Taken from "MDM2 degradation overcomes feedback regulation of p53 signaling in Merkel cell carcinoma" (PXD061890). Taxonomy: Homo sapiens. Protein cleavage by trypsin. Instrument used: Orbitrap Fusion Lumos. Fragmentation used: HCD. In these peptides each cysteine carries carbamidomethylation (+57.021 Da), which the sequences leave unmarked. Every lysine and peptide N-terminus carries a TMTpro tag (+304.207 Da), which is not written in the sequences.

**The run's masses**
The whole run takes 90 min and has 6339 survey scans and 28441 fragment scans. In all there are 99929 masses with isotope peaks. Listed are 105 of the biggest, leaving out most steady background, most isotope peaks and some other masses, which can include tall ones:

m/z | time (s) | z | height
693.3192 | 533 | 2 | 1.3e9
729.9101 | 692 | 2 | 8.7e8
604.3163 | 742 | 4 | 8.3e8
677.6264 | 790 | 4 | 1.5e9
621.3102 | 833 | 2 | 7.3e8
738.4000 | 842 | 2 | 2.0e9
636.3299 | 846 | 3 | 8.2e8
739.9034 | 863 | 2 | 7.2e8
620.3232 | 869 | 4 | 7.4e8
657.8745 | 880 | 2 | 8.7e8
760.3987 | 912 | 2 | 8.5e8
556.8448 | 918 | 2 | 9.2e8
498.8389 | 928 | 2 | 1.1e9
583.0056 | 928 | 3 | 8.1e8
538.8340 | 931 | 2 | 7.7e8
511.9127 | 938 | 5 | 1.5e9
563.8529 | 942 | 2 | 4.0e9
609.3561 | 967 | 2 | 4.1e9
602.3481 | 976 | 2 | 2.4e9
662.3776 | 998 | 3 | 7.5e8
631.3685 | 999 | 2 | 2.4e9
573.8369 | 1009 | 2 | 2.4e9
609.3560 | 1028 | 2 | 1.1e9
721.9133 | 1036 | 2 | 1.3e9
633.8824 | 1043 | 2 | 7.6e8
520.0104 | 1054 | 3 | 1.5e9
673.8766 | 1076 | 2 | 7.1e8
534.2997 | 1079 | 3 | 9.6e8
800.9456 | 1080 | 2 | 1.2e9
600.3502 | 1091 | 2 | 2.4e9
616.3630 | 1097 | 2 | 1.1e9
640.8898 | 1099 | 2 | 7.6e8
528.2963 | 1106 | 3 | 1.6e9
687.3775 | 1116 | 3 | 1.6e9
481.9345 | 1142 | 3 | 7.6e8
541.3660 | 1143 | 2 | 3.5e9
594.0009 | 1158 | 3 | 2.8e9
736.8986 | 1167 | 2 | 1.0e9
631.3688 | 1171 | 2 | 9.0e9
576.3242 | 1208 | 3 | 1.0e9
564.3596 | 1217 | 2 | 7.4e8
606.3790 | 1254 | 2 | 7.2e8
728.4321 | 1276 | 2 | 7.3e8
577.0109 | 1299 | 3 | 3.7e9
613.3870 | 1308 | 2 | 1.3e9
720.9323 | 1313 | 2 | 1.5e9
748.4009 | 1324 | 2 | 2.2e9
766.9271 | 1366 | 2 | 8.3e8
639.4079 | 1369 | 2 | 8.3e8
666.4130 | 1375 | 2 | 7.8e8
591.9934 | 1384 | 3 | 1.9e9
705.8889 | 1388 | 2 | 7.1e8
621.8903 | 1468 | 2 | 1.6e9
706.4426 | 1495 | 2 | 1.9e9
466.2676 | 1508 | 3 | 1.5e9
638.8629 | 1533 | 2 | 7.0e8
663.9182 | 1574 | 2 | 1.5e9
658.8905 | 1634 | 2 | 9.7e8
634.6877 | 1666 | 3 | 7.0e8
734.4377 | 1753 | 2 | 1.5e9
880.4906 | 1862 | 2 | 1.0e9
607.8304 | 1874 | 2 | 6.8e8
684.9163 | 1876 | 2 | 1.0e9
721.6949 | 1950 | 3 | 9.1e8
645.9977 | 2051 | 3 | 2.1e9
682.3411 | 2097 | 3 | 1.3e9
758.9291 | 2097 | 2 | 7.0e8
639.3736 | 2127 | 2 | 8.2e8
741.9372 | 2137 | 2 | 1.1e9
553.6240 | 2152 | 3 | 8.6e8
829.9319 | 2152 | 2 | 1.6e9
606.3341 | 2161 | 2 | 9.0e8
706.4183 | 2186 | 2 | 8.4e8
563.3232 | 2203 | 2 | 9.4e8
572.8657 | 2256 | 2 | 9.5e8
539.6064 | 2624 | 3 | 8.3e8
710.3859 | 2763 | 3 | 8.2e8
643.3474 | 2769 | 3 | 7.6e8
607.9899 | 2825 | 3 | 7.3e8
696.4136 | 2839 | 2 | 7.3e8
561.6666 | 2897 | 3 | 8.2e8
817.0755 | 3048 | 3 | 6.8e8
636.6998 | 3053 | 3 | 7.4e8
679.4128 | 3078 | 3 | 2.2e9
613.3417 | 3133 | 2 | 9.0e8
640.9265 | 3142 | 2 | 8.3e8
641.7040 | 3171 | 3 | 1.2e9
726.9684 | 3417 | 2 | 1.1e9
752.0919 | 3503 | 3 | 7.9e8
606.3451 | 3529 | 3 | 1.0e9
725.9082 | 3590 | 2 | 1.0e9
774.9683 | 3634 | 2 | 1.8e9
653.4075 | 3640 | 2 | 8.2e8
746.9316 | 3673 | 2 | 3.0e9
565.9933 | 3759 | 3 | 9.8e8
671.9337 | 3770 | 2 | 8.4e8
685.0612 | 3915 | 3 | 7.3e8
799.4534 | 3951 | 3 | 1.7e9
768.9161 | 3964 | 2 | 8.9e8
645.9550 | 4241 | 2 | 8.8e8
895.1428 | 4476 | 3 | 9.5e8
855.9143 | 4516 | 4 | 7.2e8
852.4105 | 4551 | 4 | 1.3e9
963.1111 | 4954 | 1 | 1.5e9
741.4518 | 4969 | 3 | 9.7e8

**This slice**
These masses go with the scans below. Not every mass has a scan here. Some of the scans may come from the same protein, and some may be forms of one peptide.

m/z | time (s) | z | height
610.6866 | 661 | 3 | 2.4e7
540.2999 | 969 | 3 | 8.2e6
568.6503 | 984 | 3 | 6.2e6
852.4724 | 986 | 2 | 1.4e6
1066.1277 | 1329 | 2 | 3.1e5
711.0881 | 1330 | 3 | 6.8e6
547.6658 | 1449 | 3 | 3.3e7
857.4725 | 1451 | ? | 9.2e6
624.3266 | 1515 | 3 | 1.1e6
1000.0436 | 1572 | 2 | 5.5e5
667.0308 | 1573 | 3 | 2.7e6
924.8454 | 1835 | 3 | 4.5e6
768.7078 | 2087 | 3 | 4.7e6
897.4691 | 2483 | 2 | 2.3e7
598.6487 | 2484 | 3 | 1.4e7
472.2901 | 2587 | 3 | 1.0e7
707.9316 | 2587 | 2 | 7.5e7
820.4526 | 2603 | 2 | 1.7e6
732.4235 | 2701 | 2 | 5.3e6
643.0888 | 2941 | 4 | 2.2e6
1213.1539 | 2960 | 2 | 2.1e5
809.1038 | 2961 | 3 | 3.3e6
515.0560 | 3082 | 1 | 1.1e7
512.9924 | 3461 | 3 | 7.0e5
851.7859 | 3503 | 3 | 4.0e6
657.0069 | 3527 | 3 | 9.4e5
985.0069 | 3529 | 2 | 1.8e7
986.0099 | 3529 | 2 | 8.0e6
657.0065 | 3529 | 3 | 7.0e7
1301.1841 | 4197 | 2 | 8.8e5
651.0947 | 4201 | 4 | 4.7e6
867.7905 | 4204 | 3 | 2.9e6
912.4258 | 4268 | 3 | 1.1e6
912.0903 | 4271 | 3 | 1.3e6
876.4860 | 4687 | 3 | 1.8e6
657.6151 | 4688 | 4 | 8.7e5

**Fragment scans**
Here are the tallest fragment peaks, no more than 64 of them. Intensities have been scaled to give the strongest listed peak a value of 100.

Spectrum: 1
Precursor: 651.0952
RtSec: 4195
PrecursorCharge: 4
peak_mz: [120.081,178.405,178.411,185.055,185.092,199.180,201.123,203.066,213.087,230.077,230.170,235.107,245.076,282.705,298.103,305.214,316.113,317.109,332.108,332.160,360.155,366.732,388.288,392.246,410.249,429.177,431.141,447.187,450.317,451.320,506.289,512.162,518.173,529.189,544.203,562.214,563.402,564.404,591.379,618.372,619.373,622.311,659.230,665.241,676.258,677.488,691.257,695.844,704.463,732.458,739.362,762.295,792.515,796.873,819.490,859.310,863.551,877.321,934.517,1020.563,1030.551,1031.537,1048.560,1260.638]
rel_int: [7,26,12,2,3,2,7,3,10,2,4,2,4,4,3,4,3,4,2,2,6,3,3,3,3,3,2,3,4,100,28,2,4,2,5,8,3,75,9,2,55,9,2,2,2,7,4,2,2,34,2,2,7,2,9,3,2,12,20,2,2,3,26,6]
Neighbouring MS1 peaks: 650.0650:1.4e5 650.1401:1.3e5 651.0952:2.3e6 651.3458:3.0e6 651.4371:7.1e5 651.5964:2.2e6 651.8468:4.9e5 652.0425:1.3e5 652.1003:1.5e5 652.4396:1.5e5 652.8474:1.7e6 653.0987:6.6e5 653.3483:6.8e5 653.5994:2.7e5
Labelled peaks:
451.32 → y1
564.40 → y2
282.71 → y2(2+)
677.49 → y3
792.52 → y4
863.55 → y5
392.25 → b1
506.29 → b2
619.37 → b3
732.46 → b4
819.49 → b5
934.52 → b6
1048.56 → b7
1260.64 → b9
1030.55 → b7-18
1031.54 → b7-17
591.38 → a3
704.46 → a4
1020.56 → a7
185.06 → internal SD-18
185.09 → internal PD-28
201.12 → internal LS
203.07 → internal SD
213.09 → internal PD
230.08 → internal DN
235.11 → internal FS
245.08 → internal DE
298.10 → internal DEA-18
316.11 → internal DEA
317.11 → internal SDN
332.11 → internal SDE
360.16 → internal PDF
431.14 → internal DEAD
447.19 → internal PDFS
562.21 → internal PDFSD
691.26 → internal PDFSDE
120.08 → imm F
305.21 → tag ion
Proposed peptides:
1) SNILSDNPDFSDEADIIK [0.99]
From: WD repeat and HMG-box DNA-binding protein 1 (WDHD1, O75717)

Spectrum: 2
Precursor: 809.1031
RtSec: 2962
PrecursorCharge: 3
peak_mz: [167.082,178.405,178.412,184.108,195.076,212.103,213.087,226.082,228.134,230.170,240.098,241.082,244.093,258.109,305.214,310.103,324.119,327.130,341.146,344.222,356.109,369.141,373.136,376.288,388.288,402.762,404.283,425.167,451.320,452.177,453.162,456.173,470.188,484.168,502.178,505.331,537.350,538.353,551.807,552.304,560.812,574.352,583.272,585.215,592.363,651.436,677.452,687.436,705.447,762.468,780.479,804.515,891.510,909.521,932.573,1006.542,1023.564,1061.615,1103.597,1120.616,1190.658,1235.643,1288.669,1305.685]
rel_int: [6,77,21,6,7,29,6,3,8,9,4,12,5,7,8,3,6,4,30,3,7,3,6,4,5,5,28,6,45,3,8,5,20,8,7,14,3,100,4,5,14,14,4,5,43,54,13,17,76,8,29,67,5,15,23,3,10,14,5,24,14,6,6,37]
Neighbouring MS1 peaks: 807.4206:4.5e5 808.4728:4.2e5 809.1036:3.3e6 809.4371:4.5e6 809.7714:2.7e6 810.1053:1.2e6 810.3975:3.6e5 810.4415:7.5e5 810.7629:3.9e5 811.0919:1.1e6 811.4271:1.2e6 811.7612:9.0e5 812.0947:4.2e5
Labelled peaks:
451.32 → y1
538.35 → y2
651.44 → y3
780.48 → y4
909.52 → y5
1023.56 → y6
1120.62 → y7
560.81 → y7(2+)
1235.64 → y8
404.28 → b1
505.33 → b2
592.36 → b3
705.45 → b4
804.52 → b5
932.57 → b6
1061.62 → b7
1190.66 → b8
1305.69 → b9
762.47 → y4-18
891.51 → y5-18
1006.54 → y6-17
1103.60 → y7-17
551.81 → y7-18(2+)
552.30 → y7-17(2+)
574.35 → b3-18
687.44 → b4-18
1288.67 → b9-17
376.29 → a1
677.45 → a4
184.11 → internal PN-28
212.10 → internal PN
213.09 → internal DP
226.08 → internal NE-18
228.13 → internal VQ
240.10 → internal QE-18
244.09 → internal NE
258.11 → internal QE
327.13 → internal DPN
341.15 → internal PNE
373.14 → internal NEE
456.17 → internal EDPN
470.19 → internal PNEE
502.18 → internal QEED
583.27 → internal PNEEL
305.21 → tag ion
Proposed peptides:
1) VTSIVQEEDPNEELSK [0.99]
From: Centrosomal protein of 152 kDa (CEP152, O94986)

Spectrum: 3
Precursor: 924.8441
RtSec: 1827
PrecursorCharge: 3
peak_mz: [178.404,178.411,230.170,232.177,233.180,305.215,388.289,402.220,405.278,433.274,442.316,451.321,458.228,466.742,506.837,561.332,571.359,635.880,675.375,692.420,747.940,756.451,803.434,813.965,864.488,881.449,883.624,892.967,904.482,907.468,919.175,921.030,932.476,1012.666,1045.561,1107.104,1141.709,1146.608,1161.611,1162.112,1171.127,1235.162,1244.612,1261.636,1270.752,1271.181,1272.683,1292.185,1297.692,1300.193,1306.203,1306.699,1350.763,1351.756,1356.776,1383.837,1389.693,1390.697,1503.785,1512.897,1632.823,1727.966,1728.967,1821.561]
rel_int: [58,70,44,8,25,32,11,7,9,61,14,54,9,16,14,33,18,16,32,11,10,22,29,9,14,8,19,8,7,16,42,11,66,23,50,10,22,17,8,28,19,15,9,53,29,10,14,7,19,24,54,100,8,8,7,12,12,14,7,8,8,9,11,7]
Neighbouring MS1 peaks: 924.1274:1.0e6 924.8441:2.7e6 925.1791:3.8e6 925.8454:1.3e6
Labelled peaks:
451.32 → y1
883.62 → y2
442.32 → y2(2+)
1012.67 → y3
506.84 → y3(2+)
1141.71 → y4
571.36 → y4(2+)
1270.75 → y5
635.88 → y5(2+)
1383.84 → y6
692.42 → y6(2+)
756.45 → y7(2+)
813.97 → y8(2+)
1727.97 → y9
864.49 → y9(2+)
921.03 → y10(2+)
433.27 → b1
561.33 → b2
675.38 → b3
803.43 → b4
932.48 → b5
1045.56 → b6
1146.61 → b7
1261.64 → b8
1389.69 → b9
1161.61 → b14(2+)
747.94 → y7-17(2+)
1162.11 → y14-17(2+)
1244.61 → b8-17
405.28 → a1
904.48 → a5
919.18 → precursor-17(3+)
458.23 → internal ITDQ
305.22 → tag ion
1390.70 → b9+i
1728.97 → y9+i
Proposed peptides:
1) QQNQEITDQLEEEKK [0.99]
From: Golgin subfamily A member 2 (GOLGA2, Q08379)

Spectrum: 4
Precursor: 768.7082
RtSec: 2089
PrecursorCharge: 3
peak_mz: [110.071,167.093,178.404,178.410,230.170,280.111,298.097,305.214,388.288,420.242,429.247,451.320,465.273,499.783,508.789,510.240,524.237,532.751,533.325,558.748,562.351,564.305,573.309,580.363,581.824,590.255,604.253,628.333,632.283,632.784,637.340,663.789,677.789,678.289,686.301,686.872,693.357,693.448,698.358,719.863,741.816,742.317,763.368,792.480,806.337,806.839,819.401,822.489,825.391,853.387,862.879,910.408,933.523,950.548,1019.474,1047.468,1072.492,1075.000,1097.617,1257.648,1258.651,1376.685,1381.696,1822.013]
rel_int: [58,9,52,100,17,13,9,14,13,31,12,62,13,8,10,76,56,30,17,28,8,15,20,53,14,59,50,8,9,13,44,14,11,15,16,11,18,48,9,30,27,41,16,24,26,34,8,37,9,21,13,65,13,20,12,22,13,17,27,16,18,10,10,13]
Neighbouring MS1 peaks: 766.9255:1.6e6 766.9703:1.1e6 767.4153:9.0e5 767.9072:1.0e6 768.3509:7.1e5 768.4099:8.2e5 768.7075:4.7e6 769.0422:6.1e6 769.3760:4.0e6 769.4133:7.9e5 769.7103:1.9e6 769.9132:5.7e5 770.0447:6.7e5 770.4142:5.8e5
Labelled peaks:
451.32 → y1
580.36 → y2
693.45 → y3
822.49 → y4
950.55 → y5
1097.62 → y6
1257.65 → y7
420.24 → b1
533.33 → b2
693.36 → b3
853.39 → b4
910.41 → b5
1047.47 → b6
524.24 → b6(2+)
604.25 → b7(2+)
677.79 → b8(2+)
741.82 → b9(2+)
806.34 → b10(2+)
862.88 → b11(2+)
562.35 → y2-18
933.52 → y5-17
1376.69 → y8-18
825.39 → a4
1019.47 → a6
298.10 → internal HC
110.07 → imm H
305.21 → tag ion
678.29 → b8(2+)+i
742.32 → b9(2+)+i
806.84 → b10(2+)+i
1258.65 → y7+i
Proposed peptides:
1) DLCCGHCFQELEK [0.99]
From: Centrosomal protein of 152 kDa (CEP152, O94986)

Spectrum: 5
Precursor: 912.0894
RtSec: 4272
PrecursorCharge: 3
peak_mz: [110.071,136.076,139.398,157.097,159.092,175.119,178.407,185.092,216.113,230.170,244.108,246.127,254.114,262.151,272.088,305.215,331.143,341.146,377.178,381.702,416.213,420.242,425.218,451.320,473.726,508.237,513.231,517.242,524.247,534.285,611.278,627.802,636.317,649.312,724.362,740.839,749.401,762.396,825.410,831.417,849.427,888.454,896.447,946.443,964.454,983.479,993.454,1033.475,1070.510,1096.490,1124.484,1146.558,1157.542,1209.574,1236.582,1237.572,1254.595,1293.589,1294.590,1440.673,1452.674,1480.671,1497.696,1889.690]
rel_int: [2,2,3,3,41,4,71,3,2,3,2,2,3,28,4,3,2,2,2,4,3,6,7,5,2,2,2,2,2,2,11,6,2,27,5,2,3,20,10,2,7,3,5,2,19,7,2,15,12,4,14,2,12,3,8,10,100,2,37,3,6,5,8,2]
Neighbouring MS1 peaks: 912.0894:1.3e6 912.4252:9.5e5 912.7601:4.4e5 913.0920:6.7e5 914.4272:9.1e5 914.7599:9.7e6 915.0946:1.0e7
Labelled peaks:
175.12 → y1
262.15 → y2
377.18 → y3
524.25 → y4
611.28 → y5
724.36 → y6
825.41 → y7
896.45 → y8
983.48 → y9
1070.51 → y10
1157.54 → y11
1254.60 → y12
627.80 → y12(2+)
1440.67 → y13
1497.70 → y14
420.24 → b1
534.29 → b3
649.31 → b4
762.40 → b5
849.43 → b6
964.45 → b7
1124.48 → b8
1237.57 → b9
1294.59 → b10
1480.67 → b11
254.11 → y4-17(2+)
1236.58 → y12-18
740.84 → y14-17(2+)
831.42 → b6-18
946.44 → b7-18
1096.49 → a8
1209.57 → a9
1452.67 → a11
157.10 → internal PS-28
185.09 → internal PS
216.11 → internal GW-28
244.11 → internal GW
331.14 → internal CLG
159.09 → imm W
305.22 → tag ion
Proposed peptides:
1) DGGDLSDCLGWPSSSATLSFDSR [0.99]
From: Centrosomal protein of 152 kDa (CEP152, O94986)

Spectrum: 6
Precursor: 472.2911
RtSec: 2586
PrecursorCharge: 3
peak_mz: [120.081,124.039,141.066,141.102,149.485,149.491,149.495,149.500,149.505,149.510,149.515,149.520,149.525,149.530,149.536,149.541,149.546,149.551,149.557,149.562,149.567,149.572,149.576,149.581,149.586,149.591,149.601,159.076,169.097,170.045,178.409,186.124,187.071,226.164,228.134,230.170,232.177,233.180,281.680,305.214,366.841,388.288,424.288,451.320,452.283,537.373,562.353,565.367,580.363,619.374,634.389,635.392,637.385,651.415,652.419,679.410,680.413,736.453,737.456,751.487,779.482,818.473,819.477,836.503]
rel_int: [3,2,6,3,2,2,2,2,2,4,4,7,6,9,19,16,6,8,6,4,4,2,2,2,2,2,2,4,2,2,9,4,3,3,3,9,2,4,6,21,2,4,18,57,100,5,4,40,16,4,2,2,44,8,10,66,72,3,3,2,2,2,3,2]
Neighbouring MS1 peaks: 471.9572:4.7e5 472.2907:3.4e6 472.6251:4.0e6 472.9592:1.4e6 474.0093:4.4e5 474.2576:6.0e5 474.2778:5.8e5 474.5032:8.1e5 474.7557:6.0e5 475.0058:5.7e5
Labelled peaks:
451.32 → y1
226.16 → y1(2+)
580.36 → y2
637.39 → y3
736.45 → y4
452.28 → b1
565.37 → b2
679.41 → b3
562.35 → y2-18
281.68 → y2-18(2+)
619.37 → y3-18
818.47 → b5-17
424.29 → a1
537.37 → a2
651.42 → a3
159.08 → internal GE-28
187.07 → internal GE
228.13 → internal IN
120.08 → imm F
305.21 → tag ion
Proposed peptides:
1) FINVGEK [0.99]
From: WD repeat and HMG-box DNA-binding protein 1 (WDHD1, O75717) (or a close relative)

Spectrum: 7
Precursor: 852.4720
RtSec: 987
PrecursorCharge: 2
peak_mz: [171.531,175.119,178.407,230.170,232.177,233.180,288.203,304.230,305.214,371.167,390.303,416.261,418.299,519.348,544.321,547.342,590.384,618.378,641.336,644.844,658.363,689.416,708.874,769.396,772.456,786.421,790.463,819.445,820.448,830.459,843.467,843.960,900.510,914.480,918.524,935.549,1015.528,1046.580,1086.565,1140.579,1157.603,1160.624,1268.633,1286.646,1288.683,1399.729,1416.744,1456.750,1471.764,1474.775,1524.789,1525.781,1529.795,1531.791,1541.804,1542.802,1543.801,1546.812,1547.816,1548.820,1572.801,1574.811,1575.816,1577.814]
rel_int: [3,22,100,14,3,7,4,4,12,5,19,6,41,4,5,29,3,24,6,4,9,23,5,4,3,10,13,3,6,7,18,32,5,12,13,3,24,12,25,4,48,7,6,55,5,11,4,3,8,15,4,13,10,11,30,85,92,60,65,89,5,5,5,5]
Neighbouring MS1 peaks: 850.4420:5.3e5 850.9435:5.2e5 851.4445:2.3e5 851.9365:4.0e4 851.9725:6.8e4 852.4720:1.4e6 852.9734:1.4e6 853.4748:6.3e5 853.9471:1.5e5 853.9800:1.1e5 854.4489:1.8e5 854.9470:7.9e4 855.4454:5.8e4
Labelled peaks:
175.12 → y1
288.20 → y2
416.26 → y3
544.32 → y4
658.36 → y5
786.42 → y6
914.48 → y7
1015.53 → y8
1086.57 → y9
1157.60 → y10
1286.65 → y11
418.30 → b1
547.34 → b2
618.38 → b3
689.42 → b4
790.46 → b5
918.52 → b6
1046.58 → b7
1160.62 → b8
1288.68 → b9
1416.74 → b10
641.34 → y5-17
769.40 → y6-17
1140.58 → y10-17
1268.63 → y11-18
772.46 → b5-18
900.51 → b6-18
390.30 → a1
519.35 → a2
590.38 → a3
843.47 → precursor-18(2+)
843.96 → precursor-17(2+)
371.17 → internal QQN
305.21 → tag ion
Proposed peptides:
1) LEAATQQNQQLR [0.99]
From: Golgin subfamily A member 2 (GOLGA2, Q08379)

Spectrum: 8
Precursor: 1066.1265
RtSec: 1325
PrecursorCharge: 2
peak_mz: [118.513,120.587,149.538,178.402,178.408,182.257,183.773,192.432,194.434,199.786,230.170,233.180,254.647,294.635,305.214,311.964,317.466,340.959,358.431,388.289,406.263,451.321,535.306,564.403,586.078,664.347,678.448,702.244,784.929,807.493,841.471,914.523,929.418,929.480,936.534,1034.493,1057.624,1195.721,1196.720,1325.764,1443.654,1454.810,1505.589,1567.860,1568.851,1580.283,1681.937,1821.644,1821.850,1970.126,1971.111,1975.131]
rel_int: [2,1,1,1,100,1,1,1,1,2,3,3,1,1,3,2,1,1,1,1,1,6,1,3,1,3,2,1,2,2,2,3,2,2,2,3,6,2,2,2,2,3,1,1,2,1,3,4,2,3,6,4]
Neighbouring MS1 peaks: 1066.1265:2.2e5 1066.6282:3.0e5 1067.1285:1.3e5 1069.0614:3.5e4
Labelled peaks:
451.32 → y1
564.40 → y2
678.45 → y3
807.49 → y4
936.53 → y5
406.26 → b1
535.31 → b2
664.35 → b3
1195.72 → b5
1567.86 → b8
1057.62 → precursor-17(2+)
305.21 → tag ion
1196.72 → b5+i
Proposed peptides:
1) TEEVKEENLK [0.90]
From: WD repeat and HMG-box DNA-binding protein 1 (WDHD1, O75717)

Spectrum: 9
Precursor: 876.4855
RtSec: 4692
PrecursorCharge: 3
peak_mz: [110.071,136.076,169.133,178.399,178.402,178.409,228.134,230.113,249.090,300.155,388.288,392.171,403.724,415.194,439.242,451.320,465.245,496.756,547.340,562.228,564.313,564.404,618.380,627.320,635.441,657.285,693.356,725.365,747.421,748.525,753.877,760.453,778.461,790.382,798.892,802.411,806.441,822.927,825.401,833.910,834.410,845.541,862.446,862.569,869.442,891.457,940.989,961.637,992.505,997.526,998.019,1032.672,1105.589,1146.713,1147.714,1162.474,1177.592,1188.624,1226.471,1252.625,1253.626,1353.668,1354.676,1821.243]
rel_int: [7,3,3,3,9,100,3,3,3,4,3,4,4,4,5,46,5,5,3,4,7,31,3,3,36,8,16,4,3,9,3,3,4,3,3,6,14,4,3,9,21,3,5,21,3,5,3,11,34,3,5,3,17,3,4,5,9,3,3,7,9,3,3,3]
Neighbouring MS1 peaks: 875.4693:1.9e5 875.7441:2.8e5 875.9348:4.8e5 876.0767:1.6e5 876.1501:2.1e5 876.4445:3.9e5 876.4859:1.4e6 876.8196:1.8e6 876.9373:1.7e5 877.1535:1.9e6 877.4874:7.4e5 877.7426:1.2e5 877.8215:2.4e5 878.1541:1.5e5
Labelled peaks:
451.32 → y1
564.40 → y2
635.44 → y3
748.53 → y4
862.57 → y5
961.64 → y6
1032.67 → y7
1146.71 → y8
465.25 → b1
564.31 → b2
693.36 → b3
806.44 → b4
992.51 → b6
1105.59 → b7
1252.63 → b8
1353.67 → b9
845.54 → y5-17
1188.62 → b8-64
228.13 → internal NL
230.11 → internal TQ
249.09 → internal M(ox)T
300.16 → internal LAD
415.19 → internal TQNA
1147.71 → y8+i
1253.63 → b8+i
1354.68 → b9+i
Proposed peptides:
1) CVELADLM(ox)TQNAVNLAIK [0.99]
From: WD repeat and HMG-box DNA-binding protein 1 (WDHD1, O75717)

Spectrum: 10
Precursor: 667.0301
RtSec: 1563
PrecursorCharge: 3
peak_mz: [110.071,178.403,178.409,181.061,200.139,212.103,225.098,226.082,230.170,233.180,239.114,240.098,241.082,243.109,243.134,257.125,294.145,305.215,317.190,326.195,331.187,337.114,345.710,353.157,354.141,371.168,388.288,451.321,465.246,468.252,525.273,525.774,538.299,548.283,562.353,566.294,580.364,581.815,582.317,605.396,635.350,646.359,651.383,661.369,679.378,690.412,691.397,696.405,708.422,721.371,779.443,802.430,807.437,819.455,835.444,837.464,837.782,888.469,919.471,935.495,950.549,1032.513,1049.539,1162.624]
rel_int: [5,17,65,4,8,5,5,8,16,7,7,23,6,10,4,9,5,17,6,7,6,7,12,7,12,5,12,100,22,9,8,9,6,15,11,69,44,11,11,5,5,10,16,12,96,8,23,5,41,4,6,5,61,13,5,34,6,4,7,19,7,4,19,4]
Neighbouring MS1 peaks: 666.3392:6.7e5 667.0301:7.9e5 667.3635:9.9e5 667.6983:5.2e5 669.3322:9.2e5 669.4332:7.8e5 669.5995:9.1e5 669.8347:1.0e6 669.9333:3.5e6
Labelled peaks:
451.32 → y1
580.36 → y2
708.42 → y3
837.46 → y4
950.55 → y5
465.25 → b1
566.29 → b2
679.38 → b3
807.44 → b4
935.50 → b5
1049.54 → b6
1162.62 → b7
562.35 → y2-18
690.41 → y3-18
691.40 → y3-17
345.71 → y3-18(2+)
819.46 → y4-18
548.28 → b2-18
661.37 → b3-18
1032.51 → b6-17
538.30 → a2
651.38 → a3
779.44 → a4
243.11 → internal QN
243.13 → internal LE
257.13 → internal QQ
371.17 → internal QQN
305.22 → tag ion
Proposed peptides:
1) CTIQQNLEQEK [0.99]
From: Centrosomal protein of 152 kDa (CEP152, O94986)

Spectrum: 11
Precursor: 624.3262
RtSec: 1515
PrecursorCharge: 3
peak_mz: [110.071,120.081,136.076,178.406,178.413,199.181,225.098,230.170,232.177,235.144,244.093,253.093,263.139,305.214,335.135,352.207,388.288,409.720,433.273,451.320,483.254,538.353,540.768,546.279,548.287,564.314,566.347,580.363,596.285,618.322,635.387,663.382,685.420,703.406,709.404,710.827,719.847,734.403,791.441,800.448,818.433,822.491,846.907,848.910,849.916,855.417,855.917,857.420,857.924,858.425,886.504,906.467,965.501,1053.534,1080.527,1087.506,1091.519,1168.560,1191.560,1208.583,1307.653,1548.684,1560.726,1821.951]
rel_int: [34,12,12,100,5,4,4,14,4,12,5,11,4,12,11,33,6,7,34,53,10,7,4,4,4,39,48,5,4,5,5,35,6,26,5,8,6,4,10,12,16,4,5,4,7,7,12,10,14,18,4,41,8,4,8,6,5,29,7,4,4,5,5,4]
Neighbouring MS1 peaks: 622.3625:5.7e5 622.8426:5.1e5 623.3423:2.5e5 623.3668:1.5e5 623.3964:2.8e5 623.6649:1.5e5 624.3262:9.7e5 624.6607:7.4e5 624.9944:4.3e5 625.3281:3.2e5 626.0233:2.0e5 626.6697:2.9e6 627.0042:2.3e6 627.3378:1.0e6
Labelled peaks:
451.32 → y1
566.35 → y2
703.41 → y3
352.21 → y3(2+)
818.43 → y4
409.72 → y4(2+)
965.50 → y5
483.25 → y5(2+)
1080.53 → y6
540.77 → y6(2+)
1208.58 → y7
1307.65 → y8
719.85 → y9(2+)
433.27 → b1
564.31 → b2
663.38 → b3
791.44 → b4
906.47 → b5
1053.53 → b6
1168.56 → b7
710.83 → b9(2+)
1191.56 → y7-17
596.29 → y7-17(2+)
635.39 → a3
618.32 → precursor-18(3+)
225.10 → internal DH-28
244.09 → internal QD
253.09 → internal DH
110.07 → imm H
120.08 → imm F
305.21 → tag ion
Proposed peptides:
1) QMVQDFDHDK [0.99]
From: Centrosomal protein of 152 kDa (CEP152, O94986)

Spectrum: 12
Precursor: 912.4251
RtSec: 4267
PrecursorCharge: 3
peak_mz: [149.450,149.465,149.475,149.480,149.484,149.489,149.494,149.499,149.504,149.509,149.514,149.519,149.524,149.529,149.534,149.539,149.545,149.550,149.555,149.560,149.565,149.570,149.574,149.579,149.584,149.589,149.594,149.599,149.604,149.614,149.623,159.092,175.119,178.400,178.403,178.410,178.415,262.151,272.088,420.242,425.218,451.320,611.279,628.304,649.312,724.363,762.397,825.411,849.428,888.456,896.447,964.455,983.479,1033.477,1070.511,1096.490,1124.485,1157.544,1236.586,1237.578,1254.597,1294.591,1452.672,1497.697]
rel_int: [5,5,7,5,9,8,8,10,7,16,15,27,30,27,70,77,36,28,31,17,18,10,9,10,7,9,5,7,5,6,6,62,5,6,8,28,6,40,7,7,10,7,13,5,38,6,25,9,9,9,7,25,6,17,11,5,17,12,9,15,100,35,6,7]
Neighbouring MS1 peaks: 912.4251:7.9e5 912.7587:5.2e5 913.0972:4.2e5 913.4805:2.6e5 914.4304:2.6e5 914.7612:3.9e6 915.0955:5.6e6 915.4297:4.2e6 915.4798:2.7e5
Labelled peaks:
175.12 → y1
262.15 → y2
611.28 → y5
724.36 → y6
825.41 → y7
896.45 → y8
983.48 → y9
1070.51 → y10
1157.54 → y11
1254.60 → y12
1497.70 → y14
420.24 → b1
649.31 → b4
762.40 → b5
849.43 → b6
964.46 → b7
1124.49 → b8
1237.58 → b9
1294.59 → b10
1236.59 → y12-18
1096.49 → a8
159.09 → imm W
Proposed peptides:
1) DGGDLSDCLGWPSSSATLSFDSR at M+1 [0.99]
From: Centrosomal protein of 152 kDa (CEP152, O94986)

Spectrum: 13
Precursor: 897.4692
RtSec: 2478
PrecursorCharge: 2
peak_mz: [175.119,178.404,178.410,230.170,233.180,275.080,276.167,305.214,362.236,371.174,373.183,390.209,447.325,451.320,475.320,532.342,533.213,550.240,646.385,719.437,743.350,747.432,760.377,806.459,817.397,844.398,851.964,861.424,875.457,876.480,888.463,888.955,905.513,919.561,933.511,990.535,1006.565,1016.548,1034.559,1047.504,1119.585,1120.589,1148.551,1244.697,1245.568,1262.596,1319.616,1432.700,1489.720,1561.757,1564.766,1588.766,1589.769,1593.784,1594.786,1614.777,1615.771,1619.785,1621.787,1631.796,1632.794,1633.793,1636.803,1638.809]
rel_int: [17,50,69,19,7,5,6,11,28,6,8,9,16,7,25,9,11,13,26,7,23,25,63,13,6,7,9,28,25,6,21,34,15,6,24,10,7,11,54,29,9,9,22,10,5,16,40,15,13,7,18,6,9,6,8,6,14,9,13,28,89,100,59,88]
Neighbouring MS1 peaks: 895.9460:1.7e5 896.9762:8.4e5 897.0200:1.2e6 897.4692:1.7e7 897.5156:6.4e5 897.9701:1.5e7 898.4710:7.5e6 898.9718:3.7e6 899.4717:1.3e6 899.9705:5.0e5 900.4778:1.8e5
Labelled peaks:
175.12 → y1
276.17 → y2
390.21 → y3
550.24 → y4
760.38 → y6
861.42 → y7
1047.50 → y8
1148.55 → y9
1262.60 → y10
1319.62 → y11
1432.70 → y12
362.24 → b1
475.32 → b2
532.34 → b3
646.39 → b4
747.43 → b5
933.51 → b6
1034.56 → b7
1244.70 → b9
373.18 → y3-17
533.21 → y4-17
743.35 → y6-17
844.40 → y7-17
1245.57 → y10-17
1016.55 → b7-18
447.33 → a2
719.44 → a5
905.51 → a6
1006.57 → a7
888.46 → precursor-18(2+)
888.96 → precursor-17(2+)
275.08 → internal CN
371.17 → internal PIC
305.21 → tag ion
Proposed peptides:
1) GLGNTWTPICNTR [0.99]
From: WD repeat and HMG-box DNA-binding protein 1 (WDHD1, O75717)

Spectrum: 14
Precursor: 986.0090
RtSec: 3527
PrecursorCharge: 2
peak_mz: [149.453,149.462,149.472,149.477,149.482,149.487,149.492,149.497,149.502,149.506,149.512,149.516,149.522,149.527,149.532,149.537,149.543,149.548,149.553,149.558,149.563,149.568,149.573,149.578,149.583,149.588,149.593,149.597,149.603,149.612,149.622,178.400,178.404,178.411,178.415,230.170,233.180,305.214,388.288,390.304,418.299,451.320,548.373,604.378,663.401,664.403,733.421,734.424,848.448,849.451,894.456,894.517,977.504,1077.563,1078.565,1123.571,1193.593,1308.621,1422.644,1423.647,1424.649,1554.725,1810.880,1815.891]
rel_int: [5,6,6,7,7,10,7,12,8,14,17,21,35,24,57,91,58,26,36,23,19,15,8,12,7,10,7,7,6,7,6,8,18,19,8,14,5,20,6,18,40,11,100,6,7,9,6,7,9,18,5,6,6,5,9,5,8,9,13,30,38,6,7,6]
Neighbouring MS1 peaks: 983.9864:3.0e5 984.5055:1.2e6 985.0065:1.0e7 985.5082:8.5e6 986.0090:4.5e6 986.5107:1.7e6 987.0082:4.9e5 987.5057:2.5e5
Labelled peaks:
451.32 → y1
548.37 → y2
663.40 → y3
418.30 → b1
604.38 → b2
733.42 → b3
848.45 → b4
390.30 → a1
305.21 → tag ion
664.40 → y3+i
734.42 → b3+i
849.45 → b4+i
Proposed peptides:
1) IWEDLDDDDPK at M+2 [0.99]
From: WD repeat and HMG-box DNA-binding protein 1 (WDHD1, O75717)

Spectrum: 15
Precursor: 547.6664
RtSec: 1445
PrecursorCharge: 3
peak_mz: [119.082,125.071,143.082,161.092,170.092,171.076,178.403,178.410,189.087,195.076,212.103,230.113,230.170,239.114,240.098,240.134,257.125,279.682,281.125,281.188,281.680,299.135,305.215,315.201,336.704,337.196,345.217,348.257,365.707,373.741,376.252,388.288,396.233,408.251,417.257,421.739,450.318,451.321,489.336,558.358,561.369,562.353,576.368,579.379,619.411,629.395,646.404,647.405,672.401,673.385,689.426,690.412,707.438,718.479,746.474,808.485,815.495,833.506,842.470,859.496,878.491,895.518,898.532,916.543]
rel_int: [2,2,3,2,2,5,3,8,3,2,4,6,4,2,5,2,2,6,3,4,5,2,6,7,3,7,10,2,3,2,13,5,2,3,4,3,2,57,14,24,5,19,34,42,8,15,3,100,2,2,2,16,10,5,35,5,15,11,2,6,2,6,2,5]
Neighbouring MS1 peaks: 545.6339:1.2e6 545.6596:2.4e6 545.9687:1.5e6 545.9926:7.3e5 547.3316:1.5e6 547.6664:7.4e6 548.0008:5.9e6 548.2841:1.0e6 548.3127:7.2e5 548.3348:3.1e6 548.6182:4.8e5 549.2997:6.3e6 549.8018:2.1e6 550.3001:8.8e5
Labelled peaks:
451.32 → y1
579.38 → y2
707.44 → y3
808.49 → y4
895.52 → y5
376.25 → b1
489.34 → b2
576.37 → b3
647.41 → b4
746.47 → b5
833.51 → b6
561.37 → y2-18
562.35 → y2-17
281.68 → y2-17(2+)
689.43 → y3-18
690.41 → y3-17
396.23 → y4-17(2+)
878.49 → y5-17
558.36 → b3-18
629.40 → b4-18
815.50 → b6-18
916.54 → b7-18
348.26 → a1
619.41 → a4
718.48 → a5
161.09 → internal ST-28
171.08 → internal ST-18
189.09 → internal ST
212.10 → internal TQ-18
230.11 → internal TQ
257.13 → internal QQ
305.22 → tag ion
Proposed peptides:
1) ALSAVSTQQK [0.99]
From: Golgin subfamily A member 2 (GOLGA2, Q08379)

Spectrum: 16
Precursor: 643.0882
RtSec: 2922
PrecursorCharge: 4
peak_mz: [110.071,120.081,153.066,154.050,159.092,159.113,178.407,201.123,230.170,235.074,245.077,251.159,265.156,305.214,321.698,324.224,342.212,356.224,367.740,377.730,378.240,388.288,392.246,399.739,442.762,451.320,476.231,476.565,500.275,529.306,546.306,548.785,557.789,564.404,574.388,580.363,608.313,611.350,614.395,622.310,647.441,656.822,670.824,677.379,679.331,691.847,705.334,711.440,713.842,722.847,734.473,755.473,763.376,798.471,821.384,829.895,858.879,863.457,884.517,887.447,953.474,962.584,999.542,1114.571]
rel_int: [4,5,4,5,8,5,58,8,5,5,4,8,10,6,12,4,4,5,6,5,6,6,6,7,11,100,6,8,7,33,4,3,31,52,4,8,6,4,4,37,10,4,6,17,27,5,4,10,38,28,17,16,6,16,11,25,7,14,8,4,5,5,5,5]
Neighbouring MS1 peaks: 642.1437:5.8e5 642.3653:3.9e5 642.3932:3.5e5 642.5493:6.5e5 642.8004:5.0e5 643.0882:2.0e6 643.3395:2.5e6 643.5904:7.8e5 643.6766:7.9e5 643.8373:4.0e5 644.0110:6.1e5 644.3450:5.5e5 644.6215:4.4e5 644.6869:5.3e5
Labelled peaks:
451.32 → y1
564.40 → y2
711.44 → y3
356.22 → y3(2+)
798.47 → y4
399.74 → y4(2+)
392.25 → b1
529.31 → b2
265.16 → b2(2+)
321.70 → b3(2+)
755.47 → b4
378.24 → b4(2+)
884.52 → b5
442.76 → b5(2+)
999.54 → b6
500.28 → b6(2+)
1114.57 → b7
557.79 → b7(2+)
622.31 → b8(2+)
679.33 → b9(2+)
722.85 → b10(2+)
829.90 → b12(2+)
647.44 → y3-64
324.22 → y3-64(2+)
734.47 → y4-64
367.74 → y4-64(2+)
962.58 → y6-64
548.79 → b7-18(2+)
670.82 → b9-17(2+)
713.84 → b10-18(2+)
763.38 → b11-18(2+)
821.38 → b12-17(2+)
614.40 → a3
201.12 → internal IS
235.07 → internal SM(ox)
245.08 → internal ED
110.07 → imm H
305.21 → tag ion
Proposed peptides:
1) SHILEDDENSVDISM(ox)LK [0.99]
From: WD repeat and HMG-box DNA-binding protein 1 (WDHD1, O75717)

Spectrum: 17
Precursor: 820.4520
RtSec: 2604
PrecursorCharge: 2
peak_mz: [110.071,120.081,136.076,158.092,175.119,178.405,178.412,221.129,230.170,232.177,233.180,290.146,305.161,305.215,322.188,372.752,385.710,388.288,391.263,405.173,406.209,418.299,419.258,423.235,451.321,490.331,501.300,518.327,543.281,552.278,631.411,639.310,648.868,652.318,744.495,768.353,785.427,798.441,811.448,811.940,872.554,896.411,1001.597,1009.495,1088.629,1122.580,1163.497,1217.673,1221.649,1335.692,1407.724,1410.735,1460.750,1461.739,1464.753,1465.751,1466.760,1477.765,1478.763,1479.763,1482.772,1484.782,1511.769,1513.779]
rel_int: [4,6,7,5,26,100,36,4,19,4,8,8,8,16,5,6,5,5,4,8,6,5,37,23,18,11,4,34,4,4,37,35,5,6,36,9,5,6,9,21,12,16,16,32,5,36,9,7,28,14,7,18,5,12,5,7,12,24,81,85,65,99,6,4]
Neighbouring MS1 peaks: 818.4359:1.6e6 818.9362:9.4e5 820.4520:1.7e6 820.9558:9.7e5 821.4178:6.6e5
Labelled peaks:
175.12 → y1
322.19 → y2
423.24 → y3
552.28 → y4
639.31 → y5
768.35 → y6
896.41 → y7
1009.50 → y8
1122.58 → y9
1221.65 → y10
419.26 → b1
518.33 → b2
631.41 → b3
744.50 → b4
872.55 → b5
1001.60 → b6
1088.63 → b7
1217.67 → b8
158.09 → y1-17
305.16 → y2-17
406.21 → y3-17
501.30 → b2-17
391.26 → a1
490.33 → a2
811.45 → precursor-18(2+)
811.94 → precursor-17(2+)
120.08 → imm F
305.22 → tag ion
Proposed peptides:
1) NVLIQESETFR [0.99]
From: Liprin-alpha-2 (PPFIA2, O75334)

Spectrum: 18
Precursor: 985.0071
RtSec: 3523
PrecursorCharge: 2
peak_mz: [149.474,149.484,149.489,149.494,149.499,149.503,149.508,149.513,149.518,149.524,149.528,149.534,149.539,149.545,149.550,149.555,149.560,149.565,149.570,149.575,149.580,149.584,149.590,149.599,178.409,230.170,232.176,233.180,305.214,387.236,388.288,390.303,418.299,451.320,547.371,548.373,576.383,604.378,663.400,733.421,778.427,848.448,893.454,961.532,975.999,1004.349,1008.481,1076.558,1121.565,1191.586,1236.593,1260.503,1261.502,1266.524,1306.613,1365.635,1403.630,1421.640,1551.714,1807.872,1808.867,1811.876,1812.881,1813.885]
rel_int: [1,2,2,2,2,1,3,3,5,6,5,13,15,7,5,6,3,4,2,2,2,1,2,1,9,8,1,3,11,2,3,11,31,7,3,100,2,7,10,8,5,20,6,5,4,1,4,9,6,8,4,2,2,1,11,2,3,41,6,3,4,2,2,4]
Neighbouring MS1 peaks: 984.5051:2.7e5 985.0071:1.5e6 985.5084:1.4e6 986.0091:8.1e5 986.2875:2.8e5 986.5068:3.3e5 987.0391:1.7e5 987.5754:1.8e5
Labelled peaks:
451.32 → y1
548.37 → y2
663.40 → y3
778.43 → y4
893.45 → y5
1008.48 → y6
1121.57 → y7
1236.59 → y8
1365.64 → y9
1551.71 → y10
418.30 → b1
604.38 → b2
733.42 → b3
848.45 → b4
961.53 → b5
1076.56 → b6
1191.59 → b7
1306.61 → b8
1421.64 → b9
1403.63 → b9-18
390.30 → a1
576.38 → a2
976.00 → precursor-18(2+)
305.21 → tag ion
Proposed peptides:
1) IWEDLDDDDPK [0.99]
From: WD repeat and HMG-box DNA-binding protein 1 (WDHD1, O75717)

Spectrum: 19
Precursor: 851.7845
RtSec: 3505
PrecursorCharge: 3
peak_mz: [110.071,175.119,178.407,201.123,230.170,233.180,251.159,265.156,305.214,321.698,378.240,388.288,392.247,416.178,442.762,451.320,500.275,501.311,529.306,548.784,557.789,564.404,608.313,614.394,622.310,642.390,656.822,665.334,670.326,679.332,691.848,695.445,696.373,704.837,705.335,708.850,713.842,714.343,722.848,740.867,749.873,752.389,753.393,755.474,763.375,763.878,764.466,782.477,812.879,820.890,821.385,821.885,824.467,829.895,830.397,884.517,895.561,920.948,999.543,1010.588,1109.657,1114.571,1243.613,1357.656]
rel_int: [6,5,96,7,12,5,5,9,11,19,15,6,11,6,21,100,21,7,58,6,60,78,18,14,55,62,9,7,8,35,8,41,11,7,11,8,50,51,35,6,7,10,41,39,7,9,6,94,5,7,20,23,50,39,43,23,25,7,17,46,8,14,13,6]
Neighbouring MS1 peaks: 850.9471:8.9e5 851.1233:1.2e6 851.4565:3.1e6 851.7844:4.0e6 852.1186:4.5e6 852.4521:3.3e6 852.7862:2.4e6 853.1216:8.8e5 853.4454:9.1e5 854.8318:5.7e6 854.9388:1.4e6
Compared with scan 16, the neutral mass is about 15.99 Da lighter. The peaks in common include that scan's b7, b7(2+), b8(2+), b9(2+), b10(2+), b12(2+), y1 and y2. Moved by the same mass: that scan's y3 to 695.45, y4 to 782.48.
Labelled peaks:
451.32 → y1
564.40 → y2
695.45 → y3
782.48 → y4
895.56 → y5
1010.59 → y6
1109.66 → y7
392.25 → b1
529.31 → b2
265.16 → b2(2+)
642.39 → b3
321.70 → b3(2+)
755.47 → b4
378.24 → b4(2+)
884.52 → b5
442.76 → b5(2+)
999.54 → b6
500.28 → b6(2+)
1114.57 → b7
557.79 → b7(2+)
1243.61 → b8
622.31 → b8(2+)
1357.66 → b9
679.33 → b9(2+)
722.85 → b10(2+)
829.90 → b12(2+)
764.47 → y4-18
548.78 → b7-18(2+)
670.33 → b9-18(2+)
713.84 → b10-18(2+)
763.38 → b11-18(2+)
820.89 → b12-18(2+)
821.39 → b12-17(2+)
920.95 → b14-18(2+)
501.31 → a2
614.39 → a3
201.12 → internal IS
416.18 → internal NSVD
110.07 → imm H
305.21 → tag ion
714.34 → b10-18(2+)+i
763.88 → b11-18(2+)+i
821.89 → b12-17(2+)+i
830.40 → b12(2+)+i
Proposed peptides:
1) SHILEDDENSVDISMLK [0.99]
From: WD repeat and HMG-box DNA-binding protein 1 (WDHD1, O75717)

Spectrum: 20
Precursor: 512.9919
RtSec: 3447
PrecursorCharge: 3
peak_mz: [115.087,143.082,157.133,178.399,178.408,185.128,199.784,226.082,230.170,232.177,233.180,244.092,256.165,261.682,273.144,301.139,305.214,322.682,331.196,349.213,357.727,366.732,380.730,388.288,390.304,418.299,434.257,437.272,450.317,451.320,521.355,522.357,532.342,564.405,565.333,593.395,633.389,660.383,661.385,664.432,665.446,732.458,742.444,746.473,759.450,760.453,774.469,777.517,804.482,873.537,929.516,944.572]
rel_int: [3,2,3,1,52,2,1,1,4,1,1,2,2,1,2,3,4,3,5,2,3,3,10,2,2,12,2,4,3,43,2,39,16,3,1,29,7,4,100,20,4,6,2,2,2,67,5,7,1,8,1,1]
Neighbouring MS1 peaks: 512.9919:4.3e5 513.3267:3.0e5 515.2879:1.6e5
Labelled peaks:
451.32 → y1
522.36 → y2
261.68 → y2(2+)
593.40 → y3
664.43 → y4
777.52 → y5
418.30 → b1
532.34 → b2
661.39 → b3
760.45 → b4
873.54 → b5
944.57 → b6
742.44 → b4-18
390.30 → a1
633.39 → a3
732.46 → a4
115.09 → internal AA-28
143.08 → internal AA
157.13 → internal LA-28
185.13 → internal LA
226.08 → internal NE-18
244.09 → internal NE
256.17 → internal LAA
305.21 → tag ion
Proposed peptides:
1) INEVLAAAK [0.99]
From: Centrosomal protein of 152 kDa (CEP152, O94986)

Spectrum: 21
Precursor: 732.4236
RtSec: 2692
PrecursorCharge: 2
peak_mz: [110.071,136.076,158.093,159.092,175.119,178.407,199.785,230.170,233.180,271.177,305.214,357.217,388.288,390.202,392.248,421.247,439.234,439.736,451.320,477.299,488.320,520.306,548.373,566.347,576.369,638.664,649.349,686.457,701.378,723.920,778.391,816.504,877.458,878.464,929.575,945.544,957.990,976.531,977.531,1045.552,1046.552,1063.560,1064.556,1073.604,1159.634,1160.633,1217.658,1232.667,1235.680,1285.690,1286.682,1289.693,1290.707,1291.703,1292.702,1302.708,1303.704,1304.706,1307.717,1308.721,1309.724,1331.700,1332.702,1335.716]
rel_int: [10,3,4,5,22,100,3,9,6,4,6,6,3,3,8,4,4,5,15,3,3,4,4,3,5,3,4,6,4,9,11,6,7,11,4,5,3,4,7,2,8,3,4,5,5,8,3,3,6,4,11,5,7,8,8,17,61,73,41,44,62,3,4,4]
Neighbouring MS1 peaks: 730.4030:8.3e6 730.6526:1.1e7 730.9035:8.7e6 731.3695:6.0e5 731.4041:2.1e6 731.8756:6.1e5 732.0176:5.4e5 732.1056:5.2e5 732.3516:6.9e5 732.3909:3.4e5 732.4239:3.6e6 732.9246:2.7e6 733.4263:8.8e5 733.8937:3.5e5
Labelled peaks:
175.12 → y1
488.32 → y4
686.46 → y6
392.25 → b1
520.31 → b2
649.35 → b3
778.39 → b4
877.46 → b5
976.53 → b6
1063.56 → b7
158.09 → y1-17
271.18 → y2-17
1045.55 → b7-18
305.21 → tag ion
1064.56 → b7+i
Proposed peptides:
1) SQEEVVSLLR [0.90]
From: Partitioning defective 3 homolog (PARD3, Q8TEW0)

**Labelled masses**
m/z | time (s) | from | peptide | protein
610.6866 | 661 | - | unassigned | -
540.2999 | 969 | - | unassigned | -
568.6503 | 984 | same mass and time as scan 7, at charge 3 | LEAATQQNQQLR | GOLGA2
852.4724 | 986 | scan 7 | LEAATQQNQQLR | GOLGA2
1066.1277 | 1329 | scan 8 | TEEVKEENLK | WDHD1
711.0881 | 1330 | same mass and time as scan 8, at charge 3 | TEEVKEENLK | WDHD1
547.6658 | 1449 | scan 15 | ALSAVSTQQK | GOLGA2
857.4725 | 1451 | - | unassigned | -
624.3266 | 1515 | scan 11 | QMVQDFDHDK | CEP152
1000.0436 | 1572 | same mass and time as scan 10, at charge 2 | CTIQQNLEQEK | CEP152
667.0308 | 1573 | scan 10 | CTIQQNLEQEK | CEP152
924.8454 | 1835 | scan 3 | QQNQEITDQLEEEKK | GOLGA2
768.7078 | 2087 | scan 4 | DLCCGHCFQELEK | CEP152
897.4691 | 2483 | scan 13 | GLGNTWTPICNTR | WDHD1
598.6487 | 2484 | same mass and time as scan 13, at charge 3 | GLGNTWTPICNTR | WDHD1
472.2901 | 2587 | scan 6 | FINVGEK | WDHD1 (or a close relative)
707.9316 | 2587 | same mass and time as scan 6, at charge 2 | FINVGEK | WDHD1 (or a close relative)
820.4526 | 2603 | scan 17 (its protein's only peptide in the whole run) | NVLIQESETFR | PPFIA2 (rests on one peptide)
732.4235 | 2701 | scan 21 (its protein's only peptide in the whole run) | SQEEVVSLLR | PARD3 (rests on one peptide)
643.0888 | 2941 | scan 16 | SHILEDDENSVDISM(ox)LK | WDHD1
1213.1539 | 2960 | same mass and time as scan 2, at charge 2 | VTSIVQEEDPNEELSK | CEP152
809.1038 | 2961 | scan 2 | VTSIVQEEDPNEELSK | CEP152
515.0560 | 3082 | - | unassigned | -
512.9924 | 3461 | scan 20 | INEVLAAAK | CEP152
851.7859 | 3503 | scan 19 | SHILEDDENSVDISMLK | WDHD1
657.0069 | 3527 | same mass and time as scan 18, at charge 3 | IWEDLDDDDPK | WDHD1
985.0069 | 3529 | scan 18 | IWEDLDDDDPK | WDHD1
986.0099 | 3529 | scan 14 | IWEDLDDDDPK at M+2 | WDHD1
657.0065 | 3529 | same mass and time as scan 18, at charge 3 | IWEDLDDDDPK | WDHD1
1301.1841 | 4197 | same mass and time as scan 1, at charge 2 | SNILSDNPDFSDEADIIK | WDHD1
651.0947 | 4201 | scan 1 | SNILSDNPDFSDEADIIK | WDHD1
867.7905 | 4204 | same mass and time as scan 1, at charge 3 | SNILSDNPDFSDEADIIK | WDHD1
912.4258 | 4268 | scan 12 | DGGDLSDCLGWPSSSATLSFDSR at M+1 | CEP152
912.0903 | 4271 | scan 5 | DGGDLSDCLGWPSSSATLSFDSR | CEP152
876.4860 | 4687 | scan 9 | CVELADLM(ox)TQNAVNLAIK | WDHD1
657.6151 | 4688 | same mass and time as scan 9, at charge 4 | CVELADLM(ox)TQNAVNLAIK | WDHD1

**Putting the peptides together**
- Scans 1, 6, 8, 9, 13, 14, 16, 18 and 19: 7 peptides of WD repeat and HMG-box DNA-binding protein 1 (WDHD1, O75717). These scans cover residues 39-56, 374-390, 653-665, 781-798, 989-998 and 1031-1048 of its 1129 residues. 1 of the peptides could also come from a close relative.
- Scans 2, 4, 5, 10, 11, 12 and 20: 6 peptides of Centrosomal protein of 152 kDa (CEP152, O94986). These scans cover residues 524-539, 658-667, 818-828, 990-998, 1165-1177 and 1564-1586 of its 1710 residues.
- Scans 3, 7 and 15: 3 peptides of Golgin subfamily A member 2 (GOLGA2, Q08379). These scans cover residues 189-203, 271-280 and 675-686 of its 1002 residues.